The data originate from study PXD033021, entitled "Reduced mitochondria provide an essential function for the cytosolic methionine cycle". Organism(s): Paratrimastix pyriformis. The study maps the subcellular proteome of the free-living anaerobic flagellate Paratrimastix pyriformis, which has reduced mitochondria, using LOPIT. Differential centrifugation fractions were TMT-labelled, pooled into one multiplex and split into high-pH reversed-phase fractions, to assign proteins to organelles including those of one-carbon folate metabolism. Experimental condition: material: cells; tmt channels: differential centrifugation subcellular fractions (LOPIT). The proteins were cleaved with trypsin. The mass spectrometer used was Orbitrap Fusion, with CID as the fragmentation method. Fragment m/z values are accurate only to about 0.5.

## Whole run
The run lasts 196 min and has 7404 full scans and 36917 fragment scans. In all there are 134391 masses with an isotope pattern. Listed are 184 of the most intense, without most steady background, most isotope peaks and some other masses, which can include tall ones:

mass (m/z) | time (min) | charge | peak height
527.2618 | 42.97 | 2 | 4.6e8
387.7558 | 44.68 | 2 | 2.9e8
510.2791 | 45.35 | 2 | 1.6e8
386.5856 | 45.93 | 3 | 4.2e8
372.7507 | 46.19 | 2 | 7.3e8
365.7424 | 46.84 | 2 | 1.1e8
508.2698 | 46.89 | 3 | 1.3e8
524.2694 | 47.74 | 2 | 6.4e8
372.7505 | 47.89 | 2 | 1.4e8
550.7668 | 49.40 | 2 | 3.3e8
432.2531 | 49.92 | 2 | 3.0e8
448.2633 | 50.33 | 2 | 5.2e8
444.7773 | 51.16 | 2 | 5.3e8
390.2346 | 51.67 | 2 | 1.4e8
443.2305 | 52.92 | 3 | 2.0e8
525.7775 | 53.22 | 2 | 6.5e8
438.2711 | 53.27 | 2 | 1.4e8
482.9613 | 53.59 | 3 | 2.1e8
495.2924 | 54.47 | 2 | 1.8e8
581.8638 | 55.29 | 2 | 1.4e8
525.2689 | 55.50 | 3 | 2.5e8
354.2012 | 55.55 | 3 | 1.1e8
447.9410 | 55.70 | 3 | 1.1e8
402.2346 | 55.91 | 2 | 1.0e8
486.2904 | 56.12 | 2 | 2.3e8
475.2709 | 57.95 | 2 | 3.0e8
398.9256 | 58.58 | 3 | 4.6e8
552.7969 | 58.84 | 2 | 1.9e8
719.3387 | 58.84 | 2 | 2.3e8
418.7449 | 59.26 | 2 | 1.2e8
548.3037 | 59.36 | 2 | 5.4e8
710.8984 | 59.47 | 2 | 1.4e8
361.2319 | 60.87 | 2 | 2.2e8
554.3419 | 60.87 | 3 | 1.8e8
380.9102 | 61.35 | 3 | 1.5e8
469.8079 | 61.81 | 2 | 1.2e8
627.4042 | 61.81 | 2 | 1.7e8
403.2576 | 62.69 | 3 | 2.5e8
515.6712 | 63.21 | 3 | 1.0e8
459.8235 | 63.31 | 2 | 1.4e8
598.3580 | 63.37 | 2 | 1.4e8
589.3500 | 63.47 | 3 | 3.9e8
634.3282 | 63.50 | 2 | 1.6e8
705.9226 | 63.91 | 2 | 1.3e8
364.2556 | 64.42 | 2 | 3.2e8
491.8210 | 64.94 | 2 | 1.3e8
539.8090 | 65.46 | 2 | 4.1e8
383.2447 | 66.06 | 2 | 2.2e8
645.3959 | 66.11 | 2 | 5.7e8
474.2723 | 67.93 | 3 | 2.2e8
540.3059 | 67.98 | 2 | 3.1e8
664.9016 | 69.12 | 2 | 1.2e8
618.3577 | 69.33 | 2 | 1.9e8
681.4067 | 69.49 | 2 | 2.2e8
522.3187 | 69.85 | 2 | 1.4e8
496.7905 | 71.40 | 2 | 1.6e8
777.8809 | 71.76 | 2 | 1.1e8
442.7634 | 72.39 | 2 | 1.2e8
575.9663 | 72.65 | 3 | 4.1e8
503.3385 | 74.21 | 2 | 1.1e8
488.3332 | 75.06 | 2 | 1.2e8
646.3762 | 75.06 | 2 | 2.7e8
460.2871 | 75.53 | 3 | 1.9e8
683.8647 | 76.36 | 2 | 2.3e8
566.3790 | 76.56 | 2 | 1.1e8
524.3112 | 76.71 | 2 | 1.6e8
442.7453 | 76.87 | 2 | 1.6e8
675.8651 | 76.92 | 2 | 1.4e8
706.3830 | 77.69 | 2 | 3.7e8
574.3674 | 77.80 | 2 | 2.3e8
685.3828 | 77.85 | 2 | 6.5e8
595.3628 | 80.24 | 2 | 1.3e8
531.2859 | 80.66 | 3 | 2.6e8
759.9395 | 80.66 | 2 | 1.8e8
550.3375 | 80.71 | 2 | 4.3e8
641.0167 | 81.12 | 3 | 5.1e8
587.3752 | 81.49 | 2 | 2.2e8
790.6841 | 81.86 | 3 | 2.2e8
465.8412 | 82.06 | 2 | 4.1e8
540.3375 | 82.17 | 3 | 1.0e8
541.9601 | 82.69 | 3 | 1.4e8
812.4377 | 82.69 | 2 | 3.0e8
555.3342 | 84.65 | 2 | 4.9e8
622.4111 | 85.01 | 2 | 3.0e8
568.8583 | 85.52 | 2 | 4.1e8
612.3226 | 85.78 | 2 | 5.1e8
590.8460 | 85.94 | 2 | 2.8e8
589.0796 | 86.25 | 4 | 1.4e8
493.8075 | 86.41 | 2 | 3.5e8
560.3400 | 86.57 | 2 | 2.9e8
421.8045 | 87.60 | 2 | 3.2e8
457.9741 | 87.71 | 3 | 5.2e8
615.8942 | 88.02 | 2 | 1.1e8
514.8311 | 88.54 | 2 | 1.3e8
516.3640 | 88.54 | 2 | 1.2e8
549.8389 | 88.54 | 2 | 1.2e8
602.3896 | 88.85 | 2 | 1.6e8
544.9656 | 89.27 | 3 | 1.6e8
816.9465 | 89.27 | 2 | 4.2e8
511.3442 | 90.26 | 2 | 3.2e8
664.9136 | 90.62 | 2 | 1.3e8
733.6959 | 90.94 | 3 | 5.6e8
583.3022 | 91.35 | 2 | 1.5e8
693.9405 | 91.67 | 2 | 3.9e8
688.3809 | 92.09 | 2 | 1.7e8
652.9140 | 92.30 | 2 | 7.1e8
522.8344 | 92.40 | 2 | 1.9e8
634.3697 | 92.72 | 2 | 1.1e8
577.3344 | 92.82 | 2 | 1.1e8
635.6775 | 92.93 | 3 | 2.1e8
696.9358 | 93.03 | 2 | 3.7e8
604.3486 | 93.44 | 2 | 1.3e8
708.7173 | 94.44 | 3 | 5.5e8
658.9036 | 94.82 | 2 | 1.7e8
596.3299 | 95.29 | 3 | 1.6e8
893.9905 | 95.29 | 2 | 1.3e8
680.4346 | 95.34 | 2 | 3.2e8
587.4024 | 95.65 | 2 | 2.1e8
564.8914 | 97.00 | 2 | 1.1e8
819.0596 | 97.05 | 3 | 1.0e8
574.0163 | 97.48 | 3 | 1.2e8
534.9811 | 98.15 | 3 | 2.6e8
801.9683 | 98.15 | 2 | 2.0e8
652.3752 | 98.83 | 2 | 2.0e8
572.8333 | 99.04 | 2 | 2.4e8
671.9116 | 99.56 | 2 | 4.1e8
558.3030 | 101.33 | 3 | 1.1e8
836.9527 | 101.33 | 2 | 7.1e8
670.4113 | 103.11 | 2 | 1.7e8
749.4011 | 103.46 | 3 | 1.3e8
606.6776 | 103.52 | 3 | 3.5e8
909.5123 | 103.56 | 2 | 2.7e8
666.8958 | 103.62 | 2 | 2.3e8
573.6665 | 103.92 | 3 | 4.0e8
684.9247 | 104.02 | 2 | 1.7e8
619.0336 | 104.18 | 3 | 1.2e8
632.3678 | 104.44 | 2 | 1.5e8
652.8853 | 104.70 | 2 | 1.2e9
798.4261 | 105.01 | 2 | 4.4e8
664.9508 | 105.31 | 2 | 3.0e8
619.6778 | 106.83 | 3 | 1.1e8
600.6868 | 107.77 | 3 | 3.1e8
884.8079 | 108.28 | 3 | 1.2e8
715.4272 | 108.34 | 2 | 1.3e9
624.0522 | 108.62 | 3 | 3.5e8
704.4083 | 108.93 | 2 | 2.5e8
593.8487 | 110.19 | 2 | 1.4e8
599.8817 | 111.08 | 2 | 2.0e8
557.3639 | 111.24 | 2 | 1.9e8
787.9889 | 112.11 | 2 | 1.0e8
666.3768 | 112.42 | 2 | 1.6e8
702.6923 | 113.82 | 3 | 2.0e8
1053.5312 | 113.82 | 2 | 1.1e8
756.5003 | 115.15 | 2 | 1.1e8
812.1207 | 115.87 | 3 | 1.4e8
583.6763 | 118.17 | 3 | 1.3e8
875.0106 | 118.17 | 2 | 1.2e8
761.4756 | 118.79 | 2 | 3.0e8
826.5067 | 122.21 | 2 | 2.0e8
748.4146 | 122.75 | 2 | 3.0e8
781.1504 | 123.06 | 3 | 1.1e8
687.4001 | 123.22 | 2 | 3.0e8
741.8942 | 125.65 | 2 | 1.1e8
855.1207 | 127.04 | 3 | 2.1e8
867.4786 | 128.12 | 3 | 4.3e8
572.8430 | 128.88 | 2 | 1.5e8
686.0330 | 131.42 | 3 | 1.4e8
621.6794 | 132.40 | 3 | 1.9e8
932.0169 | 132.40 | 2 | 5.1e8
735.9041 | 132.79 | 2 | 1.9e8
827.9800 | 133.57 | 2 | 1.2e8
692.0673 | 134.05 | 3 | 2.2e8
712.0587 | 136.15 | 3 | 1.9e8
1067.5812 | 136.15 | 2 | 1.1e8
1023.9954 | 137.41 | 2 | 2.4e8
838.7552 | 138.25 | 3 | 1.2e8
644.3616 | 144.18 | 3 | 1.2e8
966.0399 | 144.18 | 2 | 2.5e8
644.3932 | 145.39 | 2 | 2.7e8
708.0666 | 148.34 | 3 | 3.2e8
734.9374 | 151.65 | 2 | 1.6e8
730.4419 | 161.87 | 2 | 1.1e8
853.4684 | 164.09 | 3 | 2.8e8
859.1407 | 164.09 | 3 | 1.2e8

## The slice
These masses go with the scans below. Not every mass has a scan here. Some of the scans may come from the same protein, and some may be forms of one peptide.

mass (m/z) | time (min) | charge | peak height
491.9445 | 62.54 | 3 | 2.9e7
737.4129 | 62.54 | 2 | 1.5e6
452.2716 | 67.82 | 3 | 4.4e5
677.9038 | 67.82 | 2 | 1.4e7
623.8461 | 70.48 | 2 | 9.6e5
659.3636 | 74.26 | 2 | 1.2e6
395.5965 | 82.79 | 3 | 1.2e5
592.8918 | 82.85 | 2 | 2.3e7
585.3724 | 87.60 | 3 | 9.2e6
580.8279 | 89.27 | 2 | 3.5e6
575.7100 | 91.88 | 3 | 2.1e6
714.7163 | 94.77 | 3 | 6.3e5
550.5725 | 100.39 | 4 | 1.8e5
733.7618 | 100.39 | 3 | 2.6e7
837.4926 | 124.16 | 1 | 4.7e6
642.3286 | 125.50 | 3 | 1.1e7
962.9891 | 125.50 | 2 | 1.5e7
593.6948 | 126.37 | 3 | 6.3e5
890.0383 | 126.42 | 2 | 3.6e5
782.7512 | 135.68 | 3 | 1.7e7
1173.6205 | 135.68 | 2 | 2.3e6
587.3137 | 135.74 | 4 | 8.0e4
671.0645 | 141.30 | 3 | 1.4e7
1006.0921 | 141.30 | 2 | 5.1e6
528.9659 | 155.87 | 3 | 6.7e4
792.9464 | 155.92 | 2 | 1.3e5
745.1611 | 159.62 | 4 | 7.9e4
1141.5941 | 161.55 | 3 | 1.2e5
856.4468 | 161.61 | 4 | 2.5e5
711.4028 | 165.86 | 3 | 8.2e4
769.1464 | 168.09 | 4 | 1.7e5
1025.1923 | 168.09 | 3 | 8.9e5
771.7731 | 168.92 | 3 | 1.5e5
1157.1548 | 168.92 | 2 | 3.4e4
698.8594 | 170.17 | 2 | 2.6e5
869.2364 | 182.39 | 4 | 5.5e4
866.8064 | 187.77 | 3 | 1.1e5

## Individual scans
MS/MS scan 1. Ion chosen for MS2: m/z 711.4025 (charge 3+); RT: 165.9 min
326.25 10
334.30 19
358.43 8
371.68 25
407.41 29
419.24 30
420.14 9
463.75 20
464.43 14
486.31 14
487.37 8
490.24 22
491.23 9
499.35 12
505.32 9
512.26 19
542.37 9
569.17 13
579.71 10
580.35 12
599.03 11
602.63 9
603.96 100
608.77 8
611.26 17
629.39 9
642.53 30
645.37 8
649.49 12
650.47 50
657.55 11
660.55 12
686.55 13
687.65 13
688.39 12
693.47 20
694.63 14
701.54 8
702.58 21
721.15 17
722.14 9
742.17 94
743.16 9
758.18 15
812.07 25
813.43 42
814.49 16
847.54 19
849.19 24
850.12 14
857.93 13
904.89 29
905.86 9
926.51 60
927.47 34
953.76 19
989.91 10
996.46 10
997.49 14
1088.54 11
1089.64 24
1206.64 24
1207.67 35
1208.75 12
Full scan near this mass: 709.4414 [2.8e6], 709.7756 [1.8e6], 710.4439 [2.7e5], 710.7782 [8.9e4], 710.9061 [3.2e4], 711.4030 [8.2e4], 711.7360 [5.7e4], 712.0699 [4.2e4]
What each peak is: b2 (358.43) | y3 (419.24) | y3 isotope (420.14) | y4 (490.24) | y4 isotope (491.23) | b9++ (512.26) | b4 (542.37) | b10++ (569.17) | y10++ (603.96) | b5-H2O (611.26) | b5 (629.39) | b11++ (642.53) | y5 (650.47) | y11++ (660.55) | y6 (721.15) | y6 isotope (722.14) | b13++ (742.17) | b7 (813.43) | b7 isotope (814.49) | b8 (926.51) | b8 isotope (927.47) | y8 (996.46) | y10 (1206.64)
Possible identities:
#1 [+229.1629]-GALASLALPLFQAC[+57.0215]APFR: 99%
Source protein: Narbonolide/10-deoxymethynolide synthase PikA1 (PAPYR_8948, A0ABQ8U9J5)

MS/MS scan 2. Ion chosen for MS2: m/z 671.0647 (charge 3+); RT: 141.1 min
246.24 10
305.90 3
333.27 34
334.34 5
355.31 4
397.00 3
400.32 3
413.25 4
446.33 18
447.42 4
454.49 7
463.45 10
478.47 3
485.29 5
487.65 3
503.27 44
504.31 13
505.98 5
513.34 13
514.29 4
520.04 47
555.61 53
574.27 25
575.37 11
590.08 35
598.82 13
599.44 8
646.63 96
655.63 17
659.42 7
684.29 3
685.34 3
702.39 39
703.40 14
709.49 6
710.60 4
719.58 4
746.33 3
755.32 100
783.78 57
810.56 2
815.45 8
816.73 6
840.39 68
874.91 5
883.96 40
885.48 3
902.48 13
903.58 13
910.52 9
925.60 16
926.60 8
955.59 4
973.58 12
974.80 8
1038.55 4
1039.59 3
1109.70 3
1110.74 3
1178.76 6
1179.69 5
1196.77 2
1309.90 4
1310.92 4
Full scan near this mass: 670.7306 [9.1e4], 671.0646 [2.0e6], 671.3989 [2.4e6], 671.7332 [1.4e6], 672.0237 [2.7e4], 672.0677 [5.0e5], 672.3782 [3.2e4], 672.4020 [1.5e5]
What each peak is: y2 (246.24) | y3 (333.27) | b2 (400.32) | y4 (446.33) | y4 isotope (447.42) | b7++ (463.45) | y5 (503.27) | y5 isotope (504.31) | b3 (513.34) | b3 isotope (514.29) | b8++ (520.04) | b9++ (555.61) | y6 (574.27) | y6 isotope (575.37) | b10-H2O++ (590.08) | b10++ (598.82) | b11-H2O++ (646.63) | b11++ (655.63) | y7 (702.39) | y7 isotope (703.40) | b5 (709.49) | b12++ (719.58) | b13++ (755.32) | b14++ (783.78) | b6 (810.56) | y8 (815.45) | b15++ (840.39) | b16++ (883.96) | y9-NH3 (885.48) | y9 (902.48) | b17-H2O++ or b17-NH3++ (910.52) | b7 (925.60) | b7 isotope (926.60) | y10-H2O (955.59) | y10 (973.58) | b8 (1038.55) | b8 isotope (1039.59) | b9 (1109.70) | b9 isotope (1110.74) | b10-H2O (1178.76) | b10-H2O isotope (1179.69) | b10 (1196.77) | b11 (1309.90)
Possible identities:
#1 [+229.1629]-VALPVTDIASIQAGLSAR: 99%
Source protein: Narbonolide/10-deoxymethynolide synthase PikA1 (PAPYR_8948, A0ABQ8U9J5)

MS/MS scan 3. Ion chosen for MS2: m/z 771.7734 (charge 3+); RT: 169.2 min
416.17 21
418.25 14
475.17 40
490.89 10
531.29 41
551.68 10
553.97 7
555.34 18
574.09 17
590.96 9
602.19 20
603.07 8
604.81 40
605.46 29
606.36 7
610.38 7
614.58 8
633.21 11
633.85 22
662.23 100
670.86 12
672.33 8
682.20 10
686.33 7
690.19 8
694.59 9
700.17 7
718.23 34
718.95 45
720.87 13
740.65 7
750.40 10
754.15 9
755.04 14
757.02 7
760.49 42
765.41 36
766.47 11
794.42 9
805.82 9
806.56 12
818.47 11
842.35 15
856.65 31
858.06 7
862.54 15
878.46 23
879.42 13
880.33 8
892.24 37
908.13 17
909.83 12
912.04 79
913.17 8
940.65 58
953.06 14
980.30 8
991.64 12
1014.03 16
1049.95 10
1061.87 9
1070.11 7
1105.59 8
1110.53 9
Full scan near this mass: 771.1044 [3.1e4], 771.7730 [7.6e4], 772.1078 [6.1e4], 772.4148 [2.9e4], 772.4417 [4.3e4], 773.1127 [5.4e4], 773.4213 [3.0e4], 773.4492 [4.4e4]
What each peak is: y4 (416.17) | y5 (531.29) | y6 (602.19) | b10++ (604.81) | b4 (610.38) | b11++ (633.85) | b12++ (662.23) | b13++ (718.23) | y15++ (760.49) | y7 (765.41) | y7 isotope (766.47) | b15++ (856.65) | y8 (878.46) | y8 isotope (879.42) | b16++ (892.24) | b17-H2O++ (940.65) | y9 (991.64) | y20++ or b19++ (1014.03) | b20++ (1070.11) | y11 (1105.59)
Possible identities:
#1 [+229.1629]-GLPLAIDAEVGGLLYADGALR: 99%
Source protein: Narbonolide/10-deoxymethynolide synthase PikA1 (PAPYR_8948, A0ABQ8U9J5)

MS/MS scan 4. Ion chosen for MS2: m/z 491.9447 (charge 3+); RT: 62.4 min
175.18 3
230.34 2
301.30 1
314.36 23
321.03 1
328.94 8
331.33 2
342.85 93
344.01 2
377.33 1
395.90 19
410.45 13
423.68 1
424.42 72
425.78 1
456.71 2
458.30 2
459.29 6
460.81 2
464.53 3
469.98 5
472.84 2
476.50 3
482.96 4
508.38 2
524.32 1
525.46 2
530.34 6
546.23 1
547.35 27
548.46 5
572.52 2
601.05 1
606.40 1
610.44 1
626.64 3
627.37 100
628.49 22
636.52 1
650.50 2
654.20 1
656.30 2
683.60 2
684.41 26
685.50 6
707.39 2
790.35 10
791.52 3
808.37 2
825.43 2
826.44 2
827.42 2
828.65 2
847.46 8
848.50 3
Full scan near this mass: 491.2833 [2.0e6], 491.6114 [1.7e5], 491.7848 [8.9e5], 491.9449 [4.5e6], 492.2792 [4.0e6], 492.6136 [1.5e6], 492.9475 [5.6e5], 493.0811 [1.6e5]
What each peak is: y1 (175.18) | y6++ (314.36) | y3 (331.33) | b4++ (342.85) | y7++ (395.90) | b5++ (424.42) | y4 (459.29) | y5 (530.34) | b3 (547.35) | b3 isotope (548.46) | y6 (627.37) | y6 isotope (628.49) | b4 (684.41) | b4 isotope (685.50) | y7 (790.35) | y7 isotope (791.52) | b5 (847.46) | b5 isotope (848.50)
Possible identities:
#1 [+229.1629]-FVAHYPAQGVR: 99%
Source protein: Narbonolide/10-deoxymethynolide synthase PikA1 (PAPYR_8948, A0ABQ8U9J5)

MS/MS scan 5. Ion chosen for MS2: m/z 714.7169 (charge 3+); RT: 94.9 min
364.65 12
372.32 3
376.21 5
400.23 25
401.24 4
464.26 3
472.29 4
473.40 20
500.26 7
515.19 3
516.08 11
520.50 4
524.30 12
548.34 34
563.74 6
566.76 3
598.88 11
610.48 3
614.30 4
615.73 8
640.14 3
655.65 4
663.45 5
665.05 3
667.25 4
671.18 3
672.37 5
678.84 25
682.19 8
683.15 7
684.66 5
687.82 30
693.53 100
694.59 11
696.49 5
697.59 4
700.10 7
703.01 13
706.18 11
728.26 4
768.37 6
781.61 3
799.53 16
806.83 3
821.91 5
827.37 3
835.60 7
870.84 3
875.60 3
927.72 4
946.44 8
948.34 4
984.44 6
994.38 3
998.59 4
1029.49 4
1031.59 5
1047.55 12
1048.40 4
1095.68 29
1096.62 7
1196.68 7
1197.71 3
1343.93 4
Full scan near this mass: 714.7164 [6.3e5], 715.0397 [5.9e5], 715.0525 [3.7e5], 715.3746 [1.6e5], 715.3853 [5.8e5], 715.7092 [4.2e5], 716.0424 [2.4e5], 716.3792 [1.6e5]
What each peak is: b5++ (364.65) | b2 (372.32) | b3 (500.26) | b8++ (524.30) | y9++ (548.34) | y10++ (598.88) | b4 (614.30) | y11++ (672.37) | b5 (728.26) | b6 (799.53) | y14++ (821.91) | b7 (946.44) | y8 (998.59) | b8 (1047.55) | b8 isotope (1048.40) | y9 (1095.68) | y9 isotope (1096.62) | y10 (1196.68) | y11 (1343.93)
Possible identities:
#1 [+229.1629]-AAQNNAFTPAM[+15.9949]IHEILR: 99%
Source protein: Narbonolide/10-deoxymethynolide synthase PikA1 (PAPYR_8948, A0ABQ8U9J5)

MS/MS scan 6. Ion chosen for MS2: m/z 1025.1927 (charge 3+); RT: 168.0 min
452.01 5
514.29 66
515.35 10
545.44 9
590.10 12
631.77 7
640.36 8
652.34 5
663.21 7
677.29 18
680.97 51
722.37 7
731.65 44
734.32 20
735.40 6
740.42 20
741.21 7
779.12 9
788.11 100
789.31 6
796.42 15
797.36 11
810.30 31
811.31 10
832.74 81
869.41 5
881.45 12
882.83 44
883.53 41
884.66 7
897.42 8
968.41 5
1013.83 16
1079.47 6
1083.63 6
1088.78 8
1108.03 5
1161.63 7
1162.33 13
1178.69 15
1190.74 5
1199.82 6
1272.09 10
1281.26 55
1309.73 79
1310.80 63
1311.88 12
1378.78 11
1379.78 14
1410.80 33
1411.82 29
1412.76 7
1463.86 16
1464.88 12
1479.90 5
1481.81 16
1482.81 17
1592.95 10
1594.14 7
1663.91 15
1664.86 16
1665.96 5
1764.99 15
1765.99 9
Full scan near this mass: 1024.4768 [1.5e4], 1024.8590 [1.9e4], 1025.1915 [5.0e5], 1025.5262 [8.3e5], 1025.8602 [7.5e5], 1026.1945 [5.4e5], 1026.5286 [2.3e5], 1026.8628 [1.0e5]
What each peak is: y4 (514.29) | y4 isotope (515.35) | b10++ (590.10) | b11++ (640.36) | b5 (663.21) | y5 (677.29) | b13-H2O++ (731.65) | y6 (734.32) | y6 isotope (735.40) | b13++ (740.42) | b14-H2O++ (788.11) | b6 (810.30) | b6 isotope (811.31) | b15++ (832.74) | y7 (881.45) | b16++ (882.83) | y9 (1083.63) | b10 (1178.69) | y23++ or b23-H2O++ (1272.09) | y11 (1309.73) | y11 isotope (1310.80) | b12 (1378.78) | y12 (1410.80) | y12 isotope (1411.82) | y13-H2O (1463.86) | y13-H2O isotope (1464.88) | b13 (1479.90) | y13 (1481.81) | y13 isotope (1482.81) | b14 (1592.95) | b14 isotope (1594.14) | b15 (1663.91) | b15 isotope (1664.86) | b16 (1764.99) | b16 isotope (1765.99)
Possible identities:
#1 [+229.1629]-GGGMMFPSLATVTLATPETTFGYPEIR: 99%
Source protein: Narbonolide/10-deoxymethynolide synthase PikA1 (PAPYR_8948, A0ABQ8U9J5)

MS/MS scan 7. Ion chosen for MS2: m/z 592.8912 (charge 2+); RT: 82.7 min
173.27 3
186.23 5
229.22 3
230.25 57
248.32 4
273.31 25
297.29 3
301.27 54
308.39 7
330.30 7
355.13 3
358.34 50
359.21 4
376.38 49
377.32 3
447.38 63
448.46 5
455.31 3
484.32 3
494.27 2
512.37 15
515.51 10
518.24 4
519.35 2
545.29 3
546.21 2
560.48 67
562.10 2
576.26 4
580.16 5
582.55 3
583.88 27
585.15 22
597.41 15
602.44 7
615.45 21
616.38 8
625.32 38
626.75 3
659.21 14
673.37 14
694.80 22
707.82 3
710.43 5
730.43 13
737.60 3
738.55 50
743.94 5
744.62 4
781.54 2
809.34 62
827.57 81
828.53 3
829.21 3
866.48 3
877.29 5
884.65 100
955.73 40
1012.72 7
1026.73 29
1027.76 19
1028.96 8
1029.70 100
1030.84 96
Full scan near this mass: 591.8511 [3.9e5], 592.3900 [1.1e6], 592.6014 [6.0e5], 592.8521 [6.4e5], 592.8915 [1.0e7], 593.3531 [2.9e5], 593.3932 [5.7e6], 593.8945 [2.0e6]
What each peak is: a1 (273.31) | b1 (301.27) | a2 (330.30) | b2 (358.34) | y1 (376.38) | y1 isotope (377.32) | y2 (447.38) | y2 isotope (448.46) | b3 (455.31) | b4-H2O (494.27) | b4 (512.37) | y3 (560.48) | p-H2O++ (583.88) | a5 (597.41) | b5 (625.32) | y4 (673.37) | y5 (730.43) | b6 (738.55) | a7 (781.54) | y6 (827.57) | y6 isotope (828.53) | y7 (884.65)
Possible identities:
#1 [+229.1629]-AGPGLLAK[+229.1629]: 99%
Source protein: Narbonolide/10-deoxymethynolide synthase PikA1 (PAPYR_8948, A0ABQ8U9J5)

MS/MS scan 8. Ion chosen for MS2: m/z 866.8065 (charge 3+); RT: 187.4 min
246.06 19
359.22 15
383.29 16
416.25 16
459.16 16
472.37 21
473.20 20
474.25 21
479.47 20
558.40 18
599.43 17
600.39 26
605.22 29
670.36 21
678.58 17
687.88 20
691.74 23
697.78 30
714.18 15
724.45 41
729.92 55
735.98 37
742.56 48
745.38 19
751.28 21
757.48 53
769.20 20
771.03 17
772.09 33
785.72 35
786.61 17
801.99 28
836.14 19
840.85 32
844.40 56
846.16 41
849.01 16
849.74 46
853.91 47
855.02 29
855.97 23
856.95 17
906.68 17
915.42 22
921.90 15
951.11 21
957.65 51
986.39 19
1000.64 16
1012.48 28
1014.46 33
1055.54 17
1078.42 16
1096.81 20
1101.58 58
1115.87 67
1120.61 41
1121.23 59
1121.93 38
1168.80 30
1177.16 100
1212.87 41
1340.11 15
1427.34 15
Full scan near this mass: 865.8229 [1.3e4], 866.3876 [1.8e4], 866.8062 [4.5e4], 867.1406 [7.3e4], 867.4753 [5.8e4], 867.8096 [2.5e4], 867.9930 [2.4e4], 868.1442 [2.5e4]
What each peak is: y2 (246.06) | y3 (359.22) | y4 (472.37) | b7++ (479.47) | y5 (600.39) | y6-NH3 (670.36) | y14++ (742.56) | b5 (745.38) | b6 (844.40) | y8 (915.42) | b7 (957.65) | b8 (1014.46) | y10 (1101.58) | b9 (1115.87) | b20++ (1120.61) | b21++ (1177.16) | b22++ or b10 (1212.87)
Possible identities:
#1 [+229.1629]-GLVDMVLGTPADVDAEVSQLLAR: 99%
Source protein: Narbonolide/10-deoxymethynolide synthase PikA1 (PAPYR_8948, A0ABQ8U9J5)

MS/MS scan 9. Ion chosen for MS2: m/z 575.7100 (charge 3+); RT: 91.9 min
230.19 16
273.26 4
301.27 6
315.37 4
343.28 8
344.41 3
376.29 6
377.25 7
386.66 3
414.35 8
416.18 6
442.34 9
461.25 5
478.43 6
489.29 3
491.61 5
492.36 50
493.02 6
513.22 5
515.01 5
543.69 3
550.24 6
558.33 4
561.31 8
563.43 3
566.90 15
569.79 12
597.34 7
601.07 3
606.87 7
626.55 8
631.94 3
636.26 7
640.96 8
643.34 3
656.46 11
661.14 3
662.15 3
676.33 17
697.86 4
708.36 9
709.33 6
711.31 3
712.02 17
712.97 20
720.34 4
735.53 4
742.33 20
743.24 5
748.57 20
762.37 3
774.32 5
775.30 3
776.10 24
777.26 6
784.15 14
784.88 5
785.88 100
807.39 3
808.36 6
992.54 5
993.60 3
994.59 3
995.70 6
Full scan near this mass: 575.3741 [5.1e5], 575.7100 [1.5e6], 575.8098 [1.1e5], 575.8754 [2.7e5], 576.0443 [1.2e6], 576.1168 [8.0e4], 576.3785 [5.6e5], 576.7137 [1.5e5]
What each peak is: a1 (273.26) | b1 (301.27) | b2 (414.35) | b5++ (492.36) | p-H2O+++ (569.79) | b4 (626.55) | b8++ (640.96) | y10++ (656.46) | b9++ (676.33) | b10++ (712.02) | y11++ (712.97) | y7 (742.33) | y7 isotope (743.24) | b11++ (776.10)
Possible identities:
#1 [+229.1629]-ALVLK[+229.1629]PLSAAQR: 99%
Source protein: Narbonolide/10-deoxymethynolide synthase PikA1 (PAPYR_8948, A0ABQ8U9J5)

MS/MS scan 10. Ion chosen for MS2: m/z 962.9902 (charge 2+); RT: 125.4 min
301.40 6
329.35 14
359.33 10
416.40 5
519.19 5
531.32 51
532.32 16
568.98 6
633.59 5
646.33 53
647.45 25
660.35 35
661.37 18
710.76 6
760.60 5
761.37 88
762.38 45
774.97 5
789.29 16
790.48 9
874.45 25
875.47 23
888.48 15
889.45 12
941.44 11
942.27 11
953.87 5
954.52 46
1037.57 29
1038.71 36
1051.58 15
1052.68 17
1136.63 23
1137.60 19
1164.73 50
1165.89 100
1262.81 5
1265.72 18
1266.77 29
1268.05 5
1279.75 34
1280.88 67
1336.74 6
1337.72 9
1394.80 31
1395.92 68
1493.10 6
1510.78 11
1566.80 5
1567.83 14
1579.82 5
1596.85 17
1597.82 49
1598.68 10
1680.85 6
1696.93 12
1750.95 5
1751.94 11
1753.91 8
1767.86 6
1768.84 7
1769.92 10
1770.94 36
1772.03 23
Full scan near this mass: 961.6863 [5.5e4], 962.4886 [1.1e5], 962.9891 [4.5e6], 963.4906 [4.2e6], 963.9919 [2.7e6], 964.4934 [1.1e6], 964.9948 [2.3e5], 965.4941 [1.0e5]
What each peak is: a1 (301.40) | b1 (329.35) | y3 (359.33) | b2 (416.40) | b3 (531.32) | b3 isotope (532.32) | b4 (646.33) | b4 isotope (647.45) | y6 (660.35) | y6 isotope (661.37) | b5 (761.37) | b5 isotope (762.38) | b6 (874.45) | y8 (888.48) | b7 (1037.57) | y9 (1051.58) | b8 (1136.63) | b8 isotope (1137.60) | y10 (1164.73) | y11-NH3 (1262.81) | b9 (1265.72) | y11 (1279.75) | b10 (1336.74) | y12 (1394.80) | b12 (1566.80) | y14-NH3 (1579.82) | y14 (1596.85) | b14 (1750.95)
Possible identities:
#1 [+229.1629]-VSDDDLYVEATELAR: 99%
Source protein: Narbonolide/10-deoxymethynolide synthase PikA1 (PAPYR_8948, A0ABQ8U9J5)

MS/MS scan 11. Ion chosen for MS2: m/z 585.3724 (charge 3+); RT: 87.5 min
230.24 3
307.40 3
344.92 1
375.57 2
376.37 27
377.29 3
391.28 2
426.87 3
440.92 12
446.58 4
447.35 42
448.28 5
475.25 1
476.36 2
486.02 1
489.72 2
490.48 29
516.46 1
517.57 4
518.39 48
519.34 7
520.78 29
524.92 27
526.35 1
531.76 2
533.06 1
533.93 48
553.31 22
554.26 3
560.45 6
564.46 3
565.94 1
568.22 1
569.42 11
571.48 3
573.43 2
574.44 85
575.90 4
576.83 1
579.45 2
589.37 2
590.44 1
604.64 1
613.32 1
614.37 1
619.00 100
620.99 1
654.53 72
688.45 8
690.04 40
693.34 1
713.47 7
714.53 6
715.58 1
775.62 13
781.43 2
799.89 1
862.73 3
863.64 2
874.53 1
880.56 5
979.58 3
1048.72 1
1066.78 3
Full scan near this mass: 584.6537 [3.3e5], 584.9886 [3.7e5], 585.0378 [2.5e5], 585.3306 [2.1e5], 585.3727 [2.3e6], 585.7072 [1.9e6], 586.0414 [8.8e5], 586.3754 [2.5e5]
What each peak is: b4++ (307.40) | y1 (376.37) | y1 isotope (377.29) | b7++ (440.92) | y2 (447.35) | y2 isotope (448.28) | b8++ (490.48) | y3 (518.39) | y3 isotope (519.34) | b9-H2O++ (524.92) | b9++ (533.93) | b10-H2O++ (574.44) | b11++ (619.00) | b12++ (654.53) | y5 (688.45) | b13++ (690.04) | y6 (775.62) | b7 (880.56) | b8 (979.58) | b9 (1066.78)
Possible identities:
#1 [+229.1629]-RGGLPAVVSVAAAK[+229.1629]: 99%
Source protein: Narbonolide/10-deoxymethynolide synthase PikA1 (PAPYR_8948, A0ABQ8U9J5)

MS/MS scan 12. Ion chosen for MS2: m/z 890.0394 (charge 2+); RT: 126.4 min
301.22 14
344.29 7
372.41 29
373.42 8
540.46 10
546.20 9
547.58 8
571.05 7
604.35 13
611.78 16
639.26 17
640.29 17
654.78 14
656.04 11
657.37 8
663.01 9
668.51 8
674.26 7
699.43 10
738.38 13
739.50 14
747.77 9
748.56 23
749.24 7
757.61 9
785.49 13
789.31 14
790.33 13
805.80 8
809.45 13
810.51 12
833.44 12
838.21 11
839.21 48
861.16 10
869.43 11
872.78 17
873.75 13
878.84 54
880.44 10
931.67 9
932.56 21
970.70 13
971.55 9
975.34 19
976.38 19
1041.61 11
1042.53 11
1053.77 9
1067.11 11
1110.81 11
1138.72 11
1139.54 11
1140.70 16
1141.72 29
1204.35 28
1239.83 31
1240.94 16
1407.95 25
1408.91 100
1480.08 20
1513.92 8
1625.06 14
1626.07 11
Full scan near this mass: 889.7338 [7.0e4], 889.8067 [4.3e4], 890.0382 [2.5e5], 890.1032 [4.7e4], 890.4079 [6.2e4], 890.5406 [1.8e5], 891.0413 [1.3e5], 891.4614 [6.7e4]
What each peak is: b1 (301.22) | a2 (344.29) | b2 (372.41) | b4 (540.46) | y11++ (571.05) | b5 (639.26) | y13++ (656.04) | y6 (699.43) | b6 (738.38) | b7 (809.45) | b8 (880.44) | y9 (970.70) | y9 isotope (971.55) | y10 (1041.61) | y11 (1140.70) | y12 (1239.83) | y12 isotope (1240.94) | y14 (1407.95)
Possible identities:
#1 [+229.1629]-AAPAVVAAAEQVVVVR: 99%
Source protein: Narbonolide/10-deoxymethynolide synthase PikA1 (PAPYR_8948, A0ABQ8U9J5)

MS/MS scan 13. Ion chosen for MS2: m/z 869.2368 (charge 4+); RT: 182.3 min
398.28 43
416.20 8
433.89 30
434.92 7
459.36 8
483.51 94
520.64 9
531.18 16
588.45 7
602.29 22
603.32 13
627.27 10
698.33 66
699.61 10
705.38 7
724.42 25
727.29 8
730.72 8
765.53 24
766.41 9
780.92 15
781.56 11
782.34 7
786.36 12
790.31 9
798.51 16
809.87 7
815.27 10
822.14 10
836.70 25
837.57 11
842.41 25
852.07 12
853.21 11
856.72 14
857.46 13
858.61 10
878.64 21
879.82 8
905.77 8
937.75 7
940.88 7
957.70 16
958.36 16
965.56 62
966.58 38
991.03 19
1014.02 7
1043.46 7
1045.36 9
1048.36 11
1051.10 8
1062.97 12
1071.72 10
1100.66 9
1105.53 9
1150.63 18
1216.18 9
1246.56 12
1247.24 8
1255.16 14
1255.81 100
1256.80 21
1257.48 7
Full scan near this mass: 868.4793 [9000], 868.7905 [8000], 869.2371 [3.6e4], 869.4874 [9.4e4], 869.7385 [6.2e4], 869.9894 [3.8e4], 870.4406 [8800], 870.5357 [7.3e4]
Compared with scan 3, the neutral mass is about 1160.62 Da heavier. Recurring here: scan 3's y4, y5, y6, y7, y8 and y11.
What each peak is: y4-H2O (398.28) | y4 (416.20) | b3 (459.36) | b9++ (483.51) | y5 (531.18) | b11++ (588.45) | y6 (602.29) | b5 (627.27) | b6 (698.33) | y7 (765.53) | y7 isotope (766.41) | y8 (878.64) | y8 isotope (879.82) | y19++ (957.70) | b9 (965.56) | b9 isotope (966.58) | y20++ (1014.02) | y11 (1105.53) | y25++ (1255.16)
Possible identities:
#1 [+229.1629]-SAAPAAPAVPITNGLPLAIDAEVGGLLYADGALR: 90%
Source protein: Narbonolide/10-deoxymethynolide synthase PikA1 (PAPYR_8948, A0ABQ8U9J5)

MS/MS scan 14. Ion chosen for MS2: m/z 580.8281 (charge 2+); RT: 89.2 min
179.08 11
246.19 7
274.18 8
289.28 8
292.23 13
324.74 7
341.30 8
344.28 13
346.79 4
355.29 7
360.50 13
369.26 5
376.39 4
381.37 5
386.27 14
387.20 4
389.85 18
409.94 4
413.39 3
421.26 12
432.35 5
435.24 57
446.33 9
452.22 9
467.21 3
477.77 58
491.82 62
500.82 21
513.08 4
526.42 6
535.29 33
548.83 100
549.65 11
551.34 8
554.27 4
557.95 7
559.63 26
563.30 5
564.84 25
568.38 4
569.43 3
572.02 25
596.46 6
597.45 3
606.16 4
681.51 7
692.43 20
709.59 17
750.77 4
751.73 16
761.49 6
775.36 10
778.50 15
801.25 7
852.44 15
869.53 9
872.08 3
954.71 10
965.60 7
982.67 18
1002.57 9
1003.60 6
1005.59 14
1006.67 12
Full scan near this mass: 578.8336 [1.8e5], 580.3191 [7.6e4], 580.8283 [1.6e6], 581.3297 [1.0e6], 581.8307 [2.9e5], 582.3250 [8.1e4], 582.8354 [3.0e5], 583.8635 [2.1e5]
What each peak is: y1 (179.08) | y2-H2O (274.18) | y2 (292.23) | b1 (386.27) | b1 isotope (387.20) | y3 (452.22) | b6++ (491.82) | a3 (568.38) | p-H2O++ (572.02) | b3 (596.46) | a4 (681.51) | b4-NH3 (692.43) | b4 (709.59) | y6 (775.36) | b5-NH3 (852.44) | b5 (869.53) | b6-NH3 (965.60) | b6 (982.67)
Possible identities:
#1 [+229.1629]-RPIIC[+57.0215]LC[+57.0215]: 95%
Source protein: Narbonolide/10-deoxymethynolide synthase PikA1 (PAPYR_8948, A0ABQ8U9J5)

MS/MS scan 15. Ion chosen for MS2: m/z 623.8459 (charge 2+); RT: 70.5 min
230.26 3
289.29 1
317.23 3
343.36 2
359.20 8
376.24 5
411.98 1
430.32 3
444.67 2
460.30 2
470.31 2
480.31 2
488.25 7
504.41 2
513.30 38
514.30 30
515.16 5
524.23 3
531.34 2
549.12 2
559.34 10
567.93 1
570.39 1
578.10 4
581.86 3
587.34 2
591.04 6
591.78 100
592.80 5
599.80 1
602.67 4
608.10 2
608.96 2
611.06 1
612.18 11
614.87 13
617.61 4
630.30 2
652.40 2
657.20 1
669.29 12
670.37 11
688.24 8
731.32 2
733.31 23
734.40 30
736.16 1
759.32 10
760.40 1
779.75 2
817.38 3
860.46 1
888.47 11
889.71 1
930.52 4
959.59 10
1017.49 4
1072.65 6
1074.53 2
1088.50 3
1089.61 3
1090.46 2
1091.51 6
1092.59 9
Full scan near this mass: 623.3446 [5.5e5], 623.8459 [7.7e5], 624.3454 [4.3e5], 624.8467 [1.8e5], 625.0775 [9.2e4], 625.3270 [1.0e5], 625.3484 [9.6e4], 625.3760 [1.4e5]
What each peak is: b1 (317.23) | y3 (359.20) | b2 (430.32) | y4 (488.25) | b3 (559.34) | p-H2O++ (614.87) | b4 (630.30) | b5 (759.32) | b5 isotope (760.40) | y7 (817.38) | b6 (888.47) | y8 (930.52) | b7 (959.59) | b8 (1072.65)
Possible identities:
#1 [+229.1629]-SIEAEEALR: 99%
Source protein: Narbonolide/10-deoxymethynolide synthase PikA1 (PAPYR_8948, A0ABQ8U9J5)

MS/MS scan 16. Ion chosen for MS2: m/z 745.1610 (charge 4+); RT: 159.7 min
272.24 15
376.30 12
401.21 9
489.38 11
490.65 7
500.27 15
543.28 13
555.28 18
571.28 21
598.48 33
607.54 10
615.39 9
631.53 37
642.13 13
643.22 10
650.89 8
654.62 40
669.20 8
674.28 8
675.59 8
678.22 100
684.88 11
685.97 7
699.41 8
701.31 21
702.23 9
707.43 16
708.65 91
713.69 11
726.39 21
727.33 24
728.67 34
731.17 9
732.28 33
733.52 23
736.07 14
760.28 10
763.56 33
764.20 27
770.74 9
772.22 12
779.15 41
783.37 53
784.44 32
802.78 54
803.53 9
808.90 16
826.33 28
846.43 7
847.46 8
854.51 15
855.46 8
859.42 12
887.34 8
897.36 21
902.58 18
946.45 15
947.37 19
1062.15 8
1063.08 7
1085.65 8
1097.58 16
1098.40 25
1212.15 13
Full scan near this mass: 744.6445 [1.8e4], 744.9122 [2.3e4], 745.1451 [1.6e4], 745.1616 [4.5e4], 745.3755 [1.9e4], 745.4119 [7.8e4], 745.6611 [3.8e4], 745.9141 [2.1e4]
What each peak is: y2 (272.24) | b8++ or y9++ (543.28) | y4 (555.28) | y12++ (678.22) | y13++ (726.39) | b12++ (763.56) | y6 (783.37) | y6 isotope (784.44) | b14++ (847.46) | y7 (854.51) | y7 isotope (855.46) | b15++ (897.36) | y17++ or b16++ (946.45) | b18++ (1062.15) | b8 (1085.65) | b19++ (1097.58) | b21++ (1212.15)
Possible identities:
#1 [+229.1629]-SLNPHLPPLDVIPAVVC[+57.0215]AAPMPWPR isolated at M+1: 98%
Source protein: Narbonolide/10-deoxymethynolide synthase PikA1 (PAPYR_8948, A0ABQ8U9J5)

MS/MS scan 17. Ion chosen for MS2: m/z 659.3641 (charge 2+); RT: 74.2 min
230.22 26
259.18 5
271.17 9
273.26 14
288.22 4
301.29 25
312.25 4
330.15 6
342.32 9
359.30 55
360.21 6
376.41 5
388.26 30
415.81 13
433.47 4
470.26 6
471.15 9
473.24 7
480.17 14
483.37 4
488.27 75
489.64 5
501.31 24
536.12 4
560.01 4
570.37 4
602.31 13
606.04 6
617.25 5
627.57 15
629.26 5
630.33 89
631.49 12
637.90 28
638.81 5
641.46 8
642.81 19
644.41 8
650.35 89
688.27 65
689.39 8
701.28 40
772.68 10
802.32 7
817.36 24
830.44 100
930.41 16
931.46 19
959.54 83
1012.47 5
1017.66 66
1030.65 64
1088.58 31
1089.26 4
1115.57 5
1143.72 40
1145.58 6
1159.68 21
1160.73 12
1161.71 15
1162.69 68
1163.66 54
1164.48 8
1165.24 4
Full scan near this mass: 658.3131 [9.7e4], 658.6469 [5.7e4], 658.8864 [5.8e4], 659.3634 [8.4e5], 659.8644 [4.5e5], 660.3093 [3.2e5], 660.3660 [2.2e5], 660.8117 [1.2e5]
Relative to scan 15, the neutral mass is about 71.04 Da heavier. Recurring here: that scan's y3, y4, y7 and y8. Moved by the same mass: that scan's b1 to 388.26 (b2 here), b2 to 501.31 (b3 here), b3 to 630.33 (b4 here), b4 to 701.28 (b5 here), b5 to 830.44 (b6 here).
What each peak is: y2-NH3 (271.17) | a1 (273.26) | y2 (288.22) | b1 (301.29) | y3-NH3 (342.32) | y3 (359.30) | b2 (388.26) | y4-H2O (470.26) | y4-NH3 (471.15) | a3 (473.24) | b3-H2O (483.37) | y4 (488.27) | b3 (501.31) | a4 (602.31) | y5 (617.25) | b4 (630.33) | b4 isotope (631.49) | p-H2O++ (650.35) | y6 (688.27) | y6 isotope (689.39) | b5 (701.28) | y7 (817.36) | b6 (830.44) | y8 (930.41) | a7 (931.46) | b7 (959.54) | b8-H2O (1012.47) | y9 (1017.66) | b8 (1030.65) | a9 (1115.57) | b9 (1143.72)
Possible identities:
#1 [+229.1629]-ASIEAEEALR: 99%
Source protein: Narbonolide/10-deoxymethynolide synthase PikA1 (PAPYR_8948, A0ABQ8U9J5)

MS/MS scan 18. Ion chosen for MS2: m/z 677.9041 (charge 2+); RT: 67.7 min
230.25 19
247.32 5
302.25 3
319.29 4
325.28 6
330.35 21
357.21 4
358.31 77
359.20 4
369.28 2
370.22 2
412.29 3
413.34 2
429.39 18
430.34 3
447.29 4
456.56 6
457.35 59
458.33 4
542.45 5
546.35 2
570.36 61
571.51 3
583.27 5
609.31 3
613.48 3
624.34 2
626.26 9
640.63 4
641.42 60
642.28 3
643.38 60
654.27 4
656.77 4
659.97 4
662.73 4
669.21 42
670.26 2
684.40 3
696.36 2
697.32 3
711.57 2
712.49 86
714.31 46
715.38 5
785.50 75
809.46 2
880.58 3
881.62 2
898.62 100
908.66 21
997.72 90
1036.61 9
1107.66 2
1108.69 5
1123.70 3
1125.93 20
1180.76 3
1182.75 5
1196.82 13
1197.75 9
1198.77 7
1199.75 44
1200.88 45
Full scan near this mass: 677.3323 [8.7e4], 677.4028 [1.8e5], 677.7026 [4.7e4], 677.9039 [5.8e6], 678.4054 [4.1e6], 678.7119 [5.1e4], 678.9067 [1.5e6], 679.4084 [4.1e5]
What each peak is: y3-NH3 (302.25) | y3 (319.29) | a1 (330.35) | b1 (358.31) | b1 isotope (359.20) | a2 (429.39) | y4 (447.29) | b2 (457.35) | b2 isotope (458.33) | a3 (542.45) | y5 (546.35) | b3 (570.36) | b3 isotope (571.51) | a4 (613.48) | b4-NH3 (624.34) | b4 (641.42) | b4 isotope (642.28) | y6 (643.38) | p-H2O++ (669.21) | y7-NH3 (697.32) | b5 (712.49) | y7 (714.31) | y7 isotope (715.38) | y8 (785.50) | b6 (809.46) | y9 (898.62) | b7 (908.66) | y10 (997.72) | b8 (1036.61) | b9 (1123.70) | b10 (1180.76)
Possible identities:
#1 [+229.1629]-QVLAAPVQSGR: 99%
Source protein: Narbonolide/10-deoxymethynolide synthase PikA1 (PAPYR_8948, A0ABQ8U9J5)

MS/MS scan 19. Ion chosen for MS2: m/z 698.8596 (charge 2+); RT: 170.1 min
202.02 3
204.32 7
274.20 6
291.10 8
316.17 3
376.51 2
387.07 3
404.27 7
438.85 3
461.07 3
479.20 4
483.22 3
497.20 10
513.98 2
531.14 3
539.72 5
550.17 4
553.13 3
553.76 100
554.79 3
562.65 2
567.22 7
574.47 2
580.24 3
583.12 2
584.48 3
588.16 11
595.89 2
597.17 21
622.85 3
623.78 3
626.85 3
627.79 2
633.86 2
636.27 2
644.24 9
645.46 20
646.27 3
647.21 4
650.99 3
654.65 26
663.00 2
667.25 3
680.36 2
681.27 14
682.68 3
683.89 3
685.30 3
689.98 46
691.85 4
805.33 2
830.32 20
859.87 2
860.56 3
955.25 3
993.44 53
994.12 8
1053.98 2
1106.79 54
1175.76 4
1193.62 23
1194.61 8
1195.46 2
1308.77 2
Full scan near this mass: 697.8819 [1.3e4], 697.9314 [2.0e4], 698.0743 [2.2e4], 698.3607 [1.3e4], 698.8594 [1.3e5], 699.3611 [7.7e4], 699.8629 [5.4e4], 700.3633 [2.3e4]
What each peak is: y3-NH3 (274.20) | y3 (291.10) | y4-NH3 (387.07) | y4 (404.27) | y5-NH3 (550.17) | y5 (567.22) | b3 (644.24) | p-H2O++ (689.98) | b4 (830.32) | b5 (993.44) | b6 (1106.79) | b7 (1193.62) | b7 isotope (1194.61)
Possible identities:
#1 [+229.1629]-LWDWYLSNA: 99%
Source protein: Narbonolide/10-deoxymethynolide synthase PikA1 (PAPYR_8948, A0ABQ8U9J5)

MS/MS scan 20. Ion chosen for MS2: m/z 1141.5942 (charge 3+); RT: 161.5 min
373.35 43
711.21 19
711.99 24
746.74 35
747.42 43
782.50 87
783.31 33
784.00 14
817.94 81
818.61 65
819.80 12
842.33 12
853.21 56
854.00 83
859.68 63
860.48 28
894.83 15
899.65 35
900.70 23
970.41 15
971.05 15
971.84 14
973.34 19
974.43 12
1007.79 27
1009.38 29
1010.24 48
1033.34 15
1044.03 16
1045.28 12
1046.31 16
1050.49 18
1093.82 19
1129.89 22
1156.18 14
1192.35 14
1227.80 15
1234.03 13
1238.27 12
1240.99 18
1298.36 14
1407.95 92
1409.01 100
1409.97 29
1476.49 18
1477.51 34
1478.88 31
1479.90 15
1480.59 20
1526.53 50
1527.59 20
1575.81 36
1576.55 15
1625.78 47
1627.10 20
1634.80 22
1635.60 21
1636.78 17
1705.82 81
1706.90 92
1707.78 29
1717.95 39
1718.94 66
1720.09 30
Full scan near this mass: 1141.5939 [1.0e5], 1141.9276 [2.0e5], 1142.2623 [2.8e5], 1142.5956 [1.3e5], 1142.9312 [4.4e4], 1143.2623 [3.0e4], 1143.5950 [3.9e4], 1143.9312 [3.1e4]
What each peak is: y3 (373.35) | y18++ (859.68) | y8 (899.65) | y8 isotope (900.70) | y9 (970.41) | b17++ (973.34) | b6 (1009.38) | b25++ (1298.36) | y14 (1407.95) | y14 isotope (1409.01) | b28++ (1476.49) | y15 (1478.88) | y15 isotope (1479.90) | b13 (1634.80) | b14 (1705.82) | b14 isotope (1706.90) | y18 (1717.95)
Possible identities:
#1 [+229.1629]-YWM[+15.9949]DPAPEDAAAAAPAAAPAVVAAAEQVVVVR: 90%
Source protein: Narbonolide/10-deoxymethynolide synthase PikA1 (PAPYR_8948, A0ABQ8U9J5)

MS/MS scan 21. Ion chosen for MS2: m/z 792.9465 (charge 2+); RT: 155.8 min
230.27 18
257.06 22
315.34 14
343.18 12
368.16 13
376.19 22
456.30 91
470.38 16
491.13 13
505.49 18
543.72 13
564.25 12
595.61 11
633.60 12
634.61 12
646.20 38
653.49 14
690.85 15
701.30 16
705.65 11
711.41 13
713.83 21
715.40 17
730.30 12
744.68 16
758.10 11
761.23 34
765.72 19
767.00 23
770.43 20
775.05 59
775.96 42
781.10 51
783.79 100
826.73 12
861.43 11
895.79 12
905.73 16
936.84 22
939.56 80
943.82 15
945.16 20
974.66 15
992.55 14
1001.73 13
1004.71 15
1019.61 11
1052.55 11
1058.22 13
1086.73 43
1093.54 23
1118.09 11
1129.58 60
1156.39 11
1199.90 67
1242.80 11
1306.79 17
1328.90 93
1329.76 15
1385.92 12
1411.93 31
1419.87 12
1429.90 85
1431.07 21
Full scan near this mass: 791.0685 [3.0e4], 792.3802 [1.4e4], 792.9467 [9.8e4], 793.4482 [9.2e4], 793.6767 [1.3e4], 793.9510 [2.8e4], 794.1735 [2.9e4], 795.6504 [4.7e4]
What each peak is: y2 (257.06) | a1 (315.34) | b1 (343.18) | y3-H2O (368.16) | b2 (456.30) | y5 (646.20) | b5 (711.41) | y6 (761.23) | p-H2O++ (783.79) | b7 (939.56) | b8 (1086.73) | y10 (1129.58) | b9 (1199.90) | y11 (1242.80) | b10 (1328.90) | b10 isotope (1329.76) | b11-H2O (1411.93) | b11 (1429.90) | b11 isotope (1431.07)
Possible identities:
#1 [+229.1629]-LIPSAIDFIETH: 99%
Source protein: Narbonolide/10-deoxymethynolide synthase PikA1 (PAPYR_8948, A0ABQ8U9J5)

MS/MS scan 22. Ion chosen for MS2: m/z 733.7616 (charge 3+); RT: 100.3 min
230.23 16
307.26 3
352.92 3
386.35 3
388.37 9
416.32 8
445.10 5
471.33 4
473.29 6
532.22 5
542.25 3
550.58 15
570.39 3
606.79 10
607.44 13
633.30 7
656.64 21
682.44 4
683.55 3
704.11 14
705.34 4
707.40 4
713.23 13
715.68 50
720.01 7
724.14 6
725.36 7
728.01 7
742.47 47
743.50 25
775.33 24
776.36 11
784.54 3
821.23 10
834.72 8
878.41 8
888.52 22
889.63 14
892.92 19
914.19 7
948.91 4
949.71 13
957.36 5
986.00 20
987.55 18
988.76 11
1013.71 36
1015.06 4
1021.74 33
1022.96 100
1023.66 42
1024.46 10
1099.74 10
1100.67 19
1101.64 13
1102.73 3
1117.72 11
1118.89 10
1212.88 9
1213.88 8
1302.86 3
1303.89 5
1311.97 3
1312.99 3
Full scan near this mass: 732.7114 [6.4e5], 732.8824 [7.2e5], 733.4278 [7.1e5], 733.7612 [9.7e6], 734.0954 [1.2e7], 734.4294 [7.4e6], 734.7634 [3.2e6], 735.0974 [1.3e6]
Against scan 9, the neutral mass is about 474.15 Da heavier. Shared peaks include that scan's y7, y10++ and y11++. Moved by the same mass: that scan's b1 to 775.33 (b6 here), b2 to 888.52 (b7 here), b4 to 1100.67 (b9 here).
What each peak is: a2 or b6++ (388.37) | b2 (416.32) | b3 (473.29) | y5 (532.22) | y8++ (550.58) | y9++ (606.79) | b4 (633.30) | y10++ (656.64) | y11-H2O++ (704.11) | y11++ (713.23) | y7-NH3 (725.36) | y7 (742.47) | y7 isotope (743.50) | b6 (775.33) | b6 isotope (776.36) | b12++ (834.72) | b7 (888.52) | b7 isotope (889.63) | y15++ (892.92) | y16++ (957.36) | b8 (987.55) | y8 (1099.74) | b9 (1100.67) | b9 isotope (1101.64) | y9 (1212.88) | y9 isotope (1213.88) | y10 (1311.97)
Possible identities:
#1 [+229.1629]-GEGC[+57.0215]AALVLK[+229.1629]PLSAAQR: 99%
Source protein: Narbonolide/10-deoxymethynolide synthase PikA1 (PAPYR_8948, A0ABQ8U9J5)

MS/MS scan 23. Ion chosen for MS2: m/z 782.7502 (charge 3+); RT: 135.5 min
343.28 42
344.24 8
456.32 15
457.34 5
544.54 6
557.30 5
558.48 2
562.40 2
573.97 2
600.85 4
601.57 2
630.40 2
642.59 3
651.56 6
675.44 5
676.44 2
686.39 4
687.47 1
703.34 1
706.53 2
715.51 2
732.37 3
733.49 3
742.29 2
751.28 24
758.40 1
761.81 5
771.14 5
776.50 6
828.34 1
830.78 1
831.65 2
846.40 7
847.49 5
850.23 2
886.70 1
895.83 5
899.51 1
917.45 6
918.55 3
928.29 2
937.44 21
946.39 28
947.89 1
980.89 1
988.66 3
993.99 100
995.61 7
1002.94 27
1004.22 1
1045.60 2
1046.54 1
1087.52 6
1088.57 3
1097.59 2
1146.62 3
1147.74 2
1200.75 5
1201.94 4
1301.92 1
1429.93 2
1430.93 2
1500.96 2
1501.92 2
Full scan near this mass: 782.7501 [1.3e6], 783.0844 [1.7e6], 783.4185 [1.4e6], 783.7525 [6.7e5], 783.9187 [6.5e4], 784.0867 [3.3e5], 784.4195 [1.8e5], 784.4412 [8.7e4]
What each peak is: y3 (343.28) | y4 (456.32) | y4 isotope (457.34) | y5 (557.30) | y5 isotope (558.48) | b3 (562.40) | y10++ (573.97) | b9++ (600.85) | b10++ (651.56) | b4 (675.44) | b4 isotope (676.44) | y6 (686.39) | y6 isotope (687.47) | b11++ (715.51) | b12++ (751.28) | b5 (776.50) | y7 (846.40) | y7 isotope (847.49) | y8 (917.45) | y8 isotope (918.55) | b15-H2O++ or b15-NH3++ (937.44) | b15++ (946.39) | b7 (988.66) | b16-H2O++ (993.99) | b16++ (1002.94) | y9 (1045.60) | y9 isotope (1046.54) | b8 (1087.52) | b8 isotope (1088.57) | y10 (1146.62) | y10 isotope (1147.74) | b9 (1200.75) | b9 isotope (1201.94) | b11 (1429.93) | b11 isotope (1430.93) | b12 (1500.96) | b12 isotope (1501.92)
Possible identities:
#1 [+229.1629]-FGQLTPDVLTQAC[+57.0215]ETLPAR: 99%
Source protein: Narbonolide/10-deoxymethynolide synthase PikA1 (PAPYR_8948, A0ABQ8U9J5)

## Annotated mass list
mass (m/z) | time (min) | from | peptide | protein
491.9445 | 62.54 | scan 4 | [+229.1629]-FVAHYPAQGVR | Narbonolide/10-deoxymethynolide synthase PikA1 (A0ABQ8U9J5)
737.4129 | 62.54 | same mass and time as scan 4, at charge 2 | [+229.1629]-FVAHYPAQGVR | Narbonolide/10-deoxymethynolide synthase PikA1 (A0ABQ8U9J5)
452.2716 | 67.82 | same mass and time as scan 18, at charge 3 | [+229.1629]-QVLAAPVQSGR | Narbonolide/10-deoxymethynolide synthase PikA1 (A0ABQ8U9J5)
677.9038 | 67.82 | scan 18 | [+229.1629]-QVLAAPVQSGR | Narbonolide/10-deoxymethynolide synthase PikA1 (A0ABQ8U9J5)
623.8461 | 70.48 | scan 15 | [+229.1629]-SIEAEEALR | Narbonolide/10-deoxymethynolide synthase PikA1 (A0ABQ8U9J5)
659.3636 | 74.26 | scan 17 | [+229.1629]-ASIEAEEALR | Narbonolide/10-deoxymethynolide synthase PikA1 (A0ABQ8U9J5)
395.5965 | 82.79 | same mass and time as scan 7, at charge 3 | [+229.1629]-AGPGLLAK[+229.1629] | Narbonolide/10-deoxymethynolide synthase PikA1 (A0ABQ8U9J5)
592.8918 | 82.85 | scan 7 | [+229.1629]-AGPGLLAK[+229.1629] | Narbonolide/10-deoxymethynolide synthase PikA1 (A0ABQ8U9J5)
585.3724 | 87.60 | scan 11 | [+229.1629]-RGGLPAVVSVAAAK[+229.1629] | Narbonolide/10-deoxymethynolide synthase PikA1 (A0ABQ8U9J5)
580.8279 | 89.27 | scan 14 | [+229.1629]-RPIIC[+57.0215]LC[+57.0215] | Narbonolide/10-deoxymethynolide synthase PikA1 (A0ABQ8U9J5)
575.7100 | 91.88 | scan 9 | [+229.1629]-ALVLK[+229.1629]PLSAAQR | Narbonolide/10-deoxymethynolide synthase PikA1 (A0ABQ8U9J5)
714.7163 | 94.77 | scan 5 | [+229.1629]-AAQNNAFTPAM[+15.9949]IHEILR | Narbonolide/10-deoxymethynolide synthase PikA1 (A0ABQ8U9J5)
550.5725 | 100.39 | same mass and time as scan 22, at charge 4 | [+229.1629]-GEGC[+57.0215]AALVLK[+229.1629]PLSAAQR | Narbonolide/10-deoxymethynolide synthase PikA1 (A0ABQ8U9J5)
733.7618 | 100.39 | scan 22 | [+229.1629]-GEGC[+57.0215]AALVLK[+229.1629]PLSAAQR | Narbonolide/10-deoxymethynolide synthase PikA1 (A0ABQ8U9J5)
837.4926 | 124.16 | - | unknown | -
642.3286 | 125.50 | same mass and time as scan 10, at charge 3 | [+229.1629]-VSDDDLYVEATELAR | Narbonolide/10-deoxymethynolide synthase PikA1 (A0ABQ8U9J5)
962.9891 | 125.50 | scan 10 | [+229.1629]-VSDDDLYVEATELAR | Narbonolide/10-deoxymethynolide synthase PikA1 (A0ABQ8U9J5)
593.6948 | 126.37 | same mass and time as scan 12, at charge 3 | [+229.1629]-AAPAVVAAAEQVVVVR | Narbonolide/10-deoxymethynolide synthase PikA1 (A0ABQ8U9J5)
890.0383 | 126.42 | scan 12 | [+229.1629]-AAPAVVAAAEQVVVVR | Narbonolide/10-deoxymethynolide synthase PikA1 (A0ABQ8U9J5)
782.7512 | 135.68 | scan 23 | [+229.1629]-FGQLTPDVLTQAC[+57.0215]ETLPAR | Narbonolide/10-deoxymethynolide synthase PikA1 (A0ABQ8U9J5)
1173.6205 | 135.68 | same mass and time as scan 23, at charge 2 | [+229.1629]-FGQLTPDVLTQAC[+57.0215]ETLPAR | Narbonolide/10-deoxymethynolide synthase PikA1 (A0ABQ8U9J5)
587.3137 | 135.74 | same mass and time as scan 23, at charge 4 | [+229.1629]-FGQLTPDVLTQAC[+57.0215]ETLPAR | Narbonolide/10-deoxymethynolide synthase PikA1 (A0ABQ8U9J5)
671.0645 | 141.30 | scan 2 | [+229.1629]-VALPVTDIASIQAGLSAR | Narbonolide/10-deoxymethynolide synthase PikA1 (A0ABQ8U9J5)
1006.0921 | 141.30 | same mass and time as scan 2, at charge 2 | [+229.1629]-VALPVTDIASIQAGLSAR | Narbonolide/10-deoxymethynolide synthase PikA1 (A0ABQ8U9J5)
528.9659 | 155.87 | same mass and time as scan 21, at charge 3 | [+229.1629]-LIPSAIDFIETH | Narbonolide/10-deoxymethynolide synthase PikA1 (A0ABQ8U9J5)
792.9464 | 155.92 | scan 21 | [+229.1629]-LIPSAIDFIETH | Narbonolide/10-deoxymethynolide synthase PikA1 (A0ABQ8U9J5)
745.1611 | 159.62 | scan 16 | [+229.1629]-SLNPHLPPLDVIPAVVC[+57.0215]AAPMPWPR isolated at M+1 | Narbonolide/10-deoxymethynolide synthase PikA1 (A0ABQ8U9J5)
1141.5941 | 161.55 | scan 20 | [+229.1629]-YWM[+15.9949]DPAPEDAAAAAPAAAPAVVAAAEQVVVVR | Narbonolide/10-deoxymethynolide synthase PikA1 (A0ABQ8U9J5)
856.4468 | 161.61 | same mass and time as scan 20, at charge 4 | [+229.1629]-YWM[+15.9949]DPAPEDAAAAAPAAAPAVVAAAEQVVVVR | Narbonolide/10-deoxymethynolide synthase PikA1 (A0ABQ8U9J5)
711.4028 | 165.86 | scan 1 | [+229.1629]-GALASLALPLFQAC[+57.0215]APFR | Narbonolide/10-deoxymethynolide synthase PikA1 (A0ABQ8U9J5)
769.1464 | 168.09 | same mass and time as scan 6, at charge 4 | [+229.1629]-GGGMMFPSLATVTLATPETTFGYPEIR | Narbonolide/10-deoxymethynolide synthase PikA1 (A0ABQ8U9J5)
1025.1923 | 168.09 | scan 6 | [+229.1629]-GGGMMFPSLATVTLATPETTFGYPEIR | Narbonolide/10-deoxymethynolide synthase PikA1 (A0ABQ8U9J5)
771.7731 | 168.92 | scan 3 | [+229.1629]-GLPLAIDAEVGGLLYADGALR | Narbonolide/10-deoxymethynolide synthase PikA1 (A0ABQ8U9J5)
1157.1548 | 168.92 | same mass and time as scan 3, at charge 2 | [+229.1629]-GLPLAIDAEVGGLLYADGALR | Narbonolide/10-deoxymethynolide synthase PikA1 (A0ABQ8U9J5)
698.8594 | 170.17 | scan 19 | [+229.1629]-LWDWYLSNA | Narbonolide/10-deoxymethynolide synthase PikA1 (A0ABQ8U9J5)
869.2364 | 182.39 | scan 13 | [+229.1629]-SAAPAAPAVPITNGLPLAIDAEVGGLLYADGALR | Narbonolide/10-deoxymethynolide synthase PikA1 (A0ABQ8U9J5)
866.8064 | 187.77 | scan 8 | [+229.1629]-GLVDMVLGTPADVDAEVSQLLAR | Narbonolide/10-deoxymethynolide synthase PikA1 (A0ABQ8U9J5)

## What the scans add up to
- Scans 1, 2, 3, 4, 5, 6, 7, 8, 9, 10, 11, 12, 13, 14, 15, 16, 17, 18, 19, 20, 21, 22 and 23: 23 peptides of Narbonolide/10-deoxymethynolide synthase PikA1 (PAPYR_8948, A0ABQ8U9J5). These scans cover residues 5438-5454, 5498-5509, 5578-5602, 5706-5723, 5761-5778, 6005-6015, 6102-6167, 6182-6198, 6251-6257, 6263-6303, 6329-6370, 6555-6572, 6596-6606, 6616-6630 and 6634-6641 of its 17079 residues.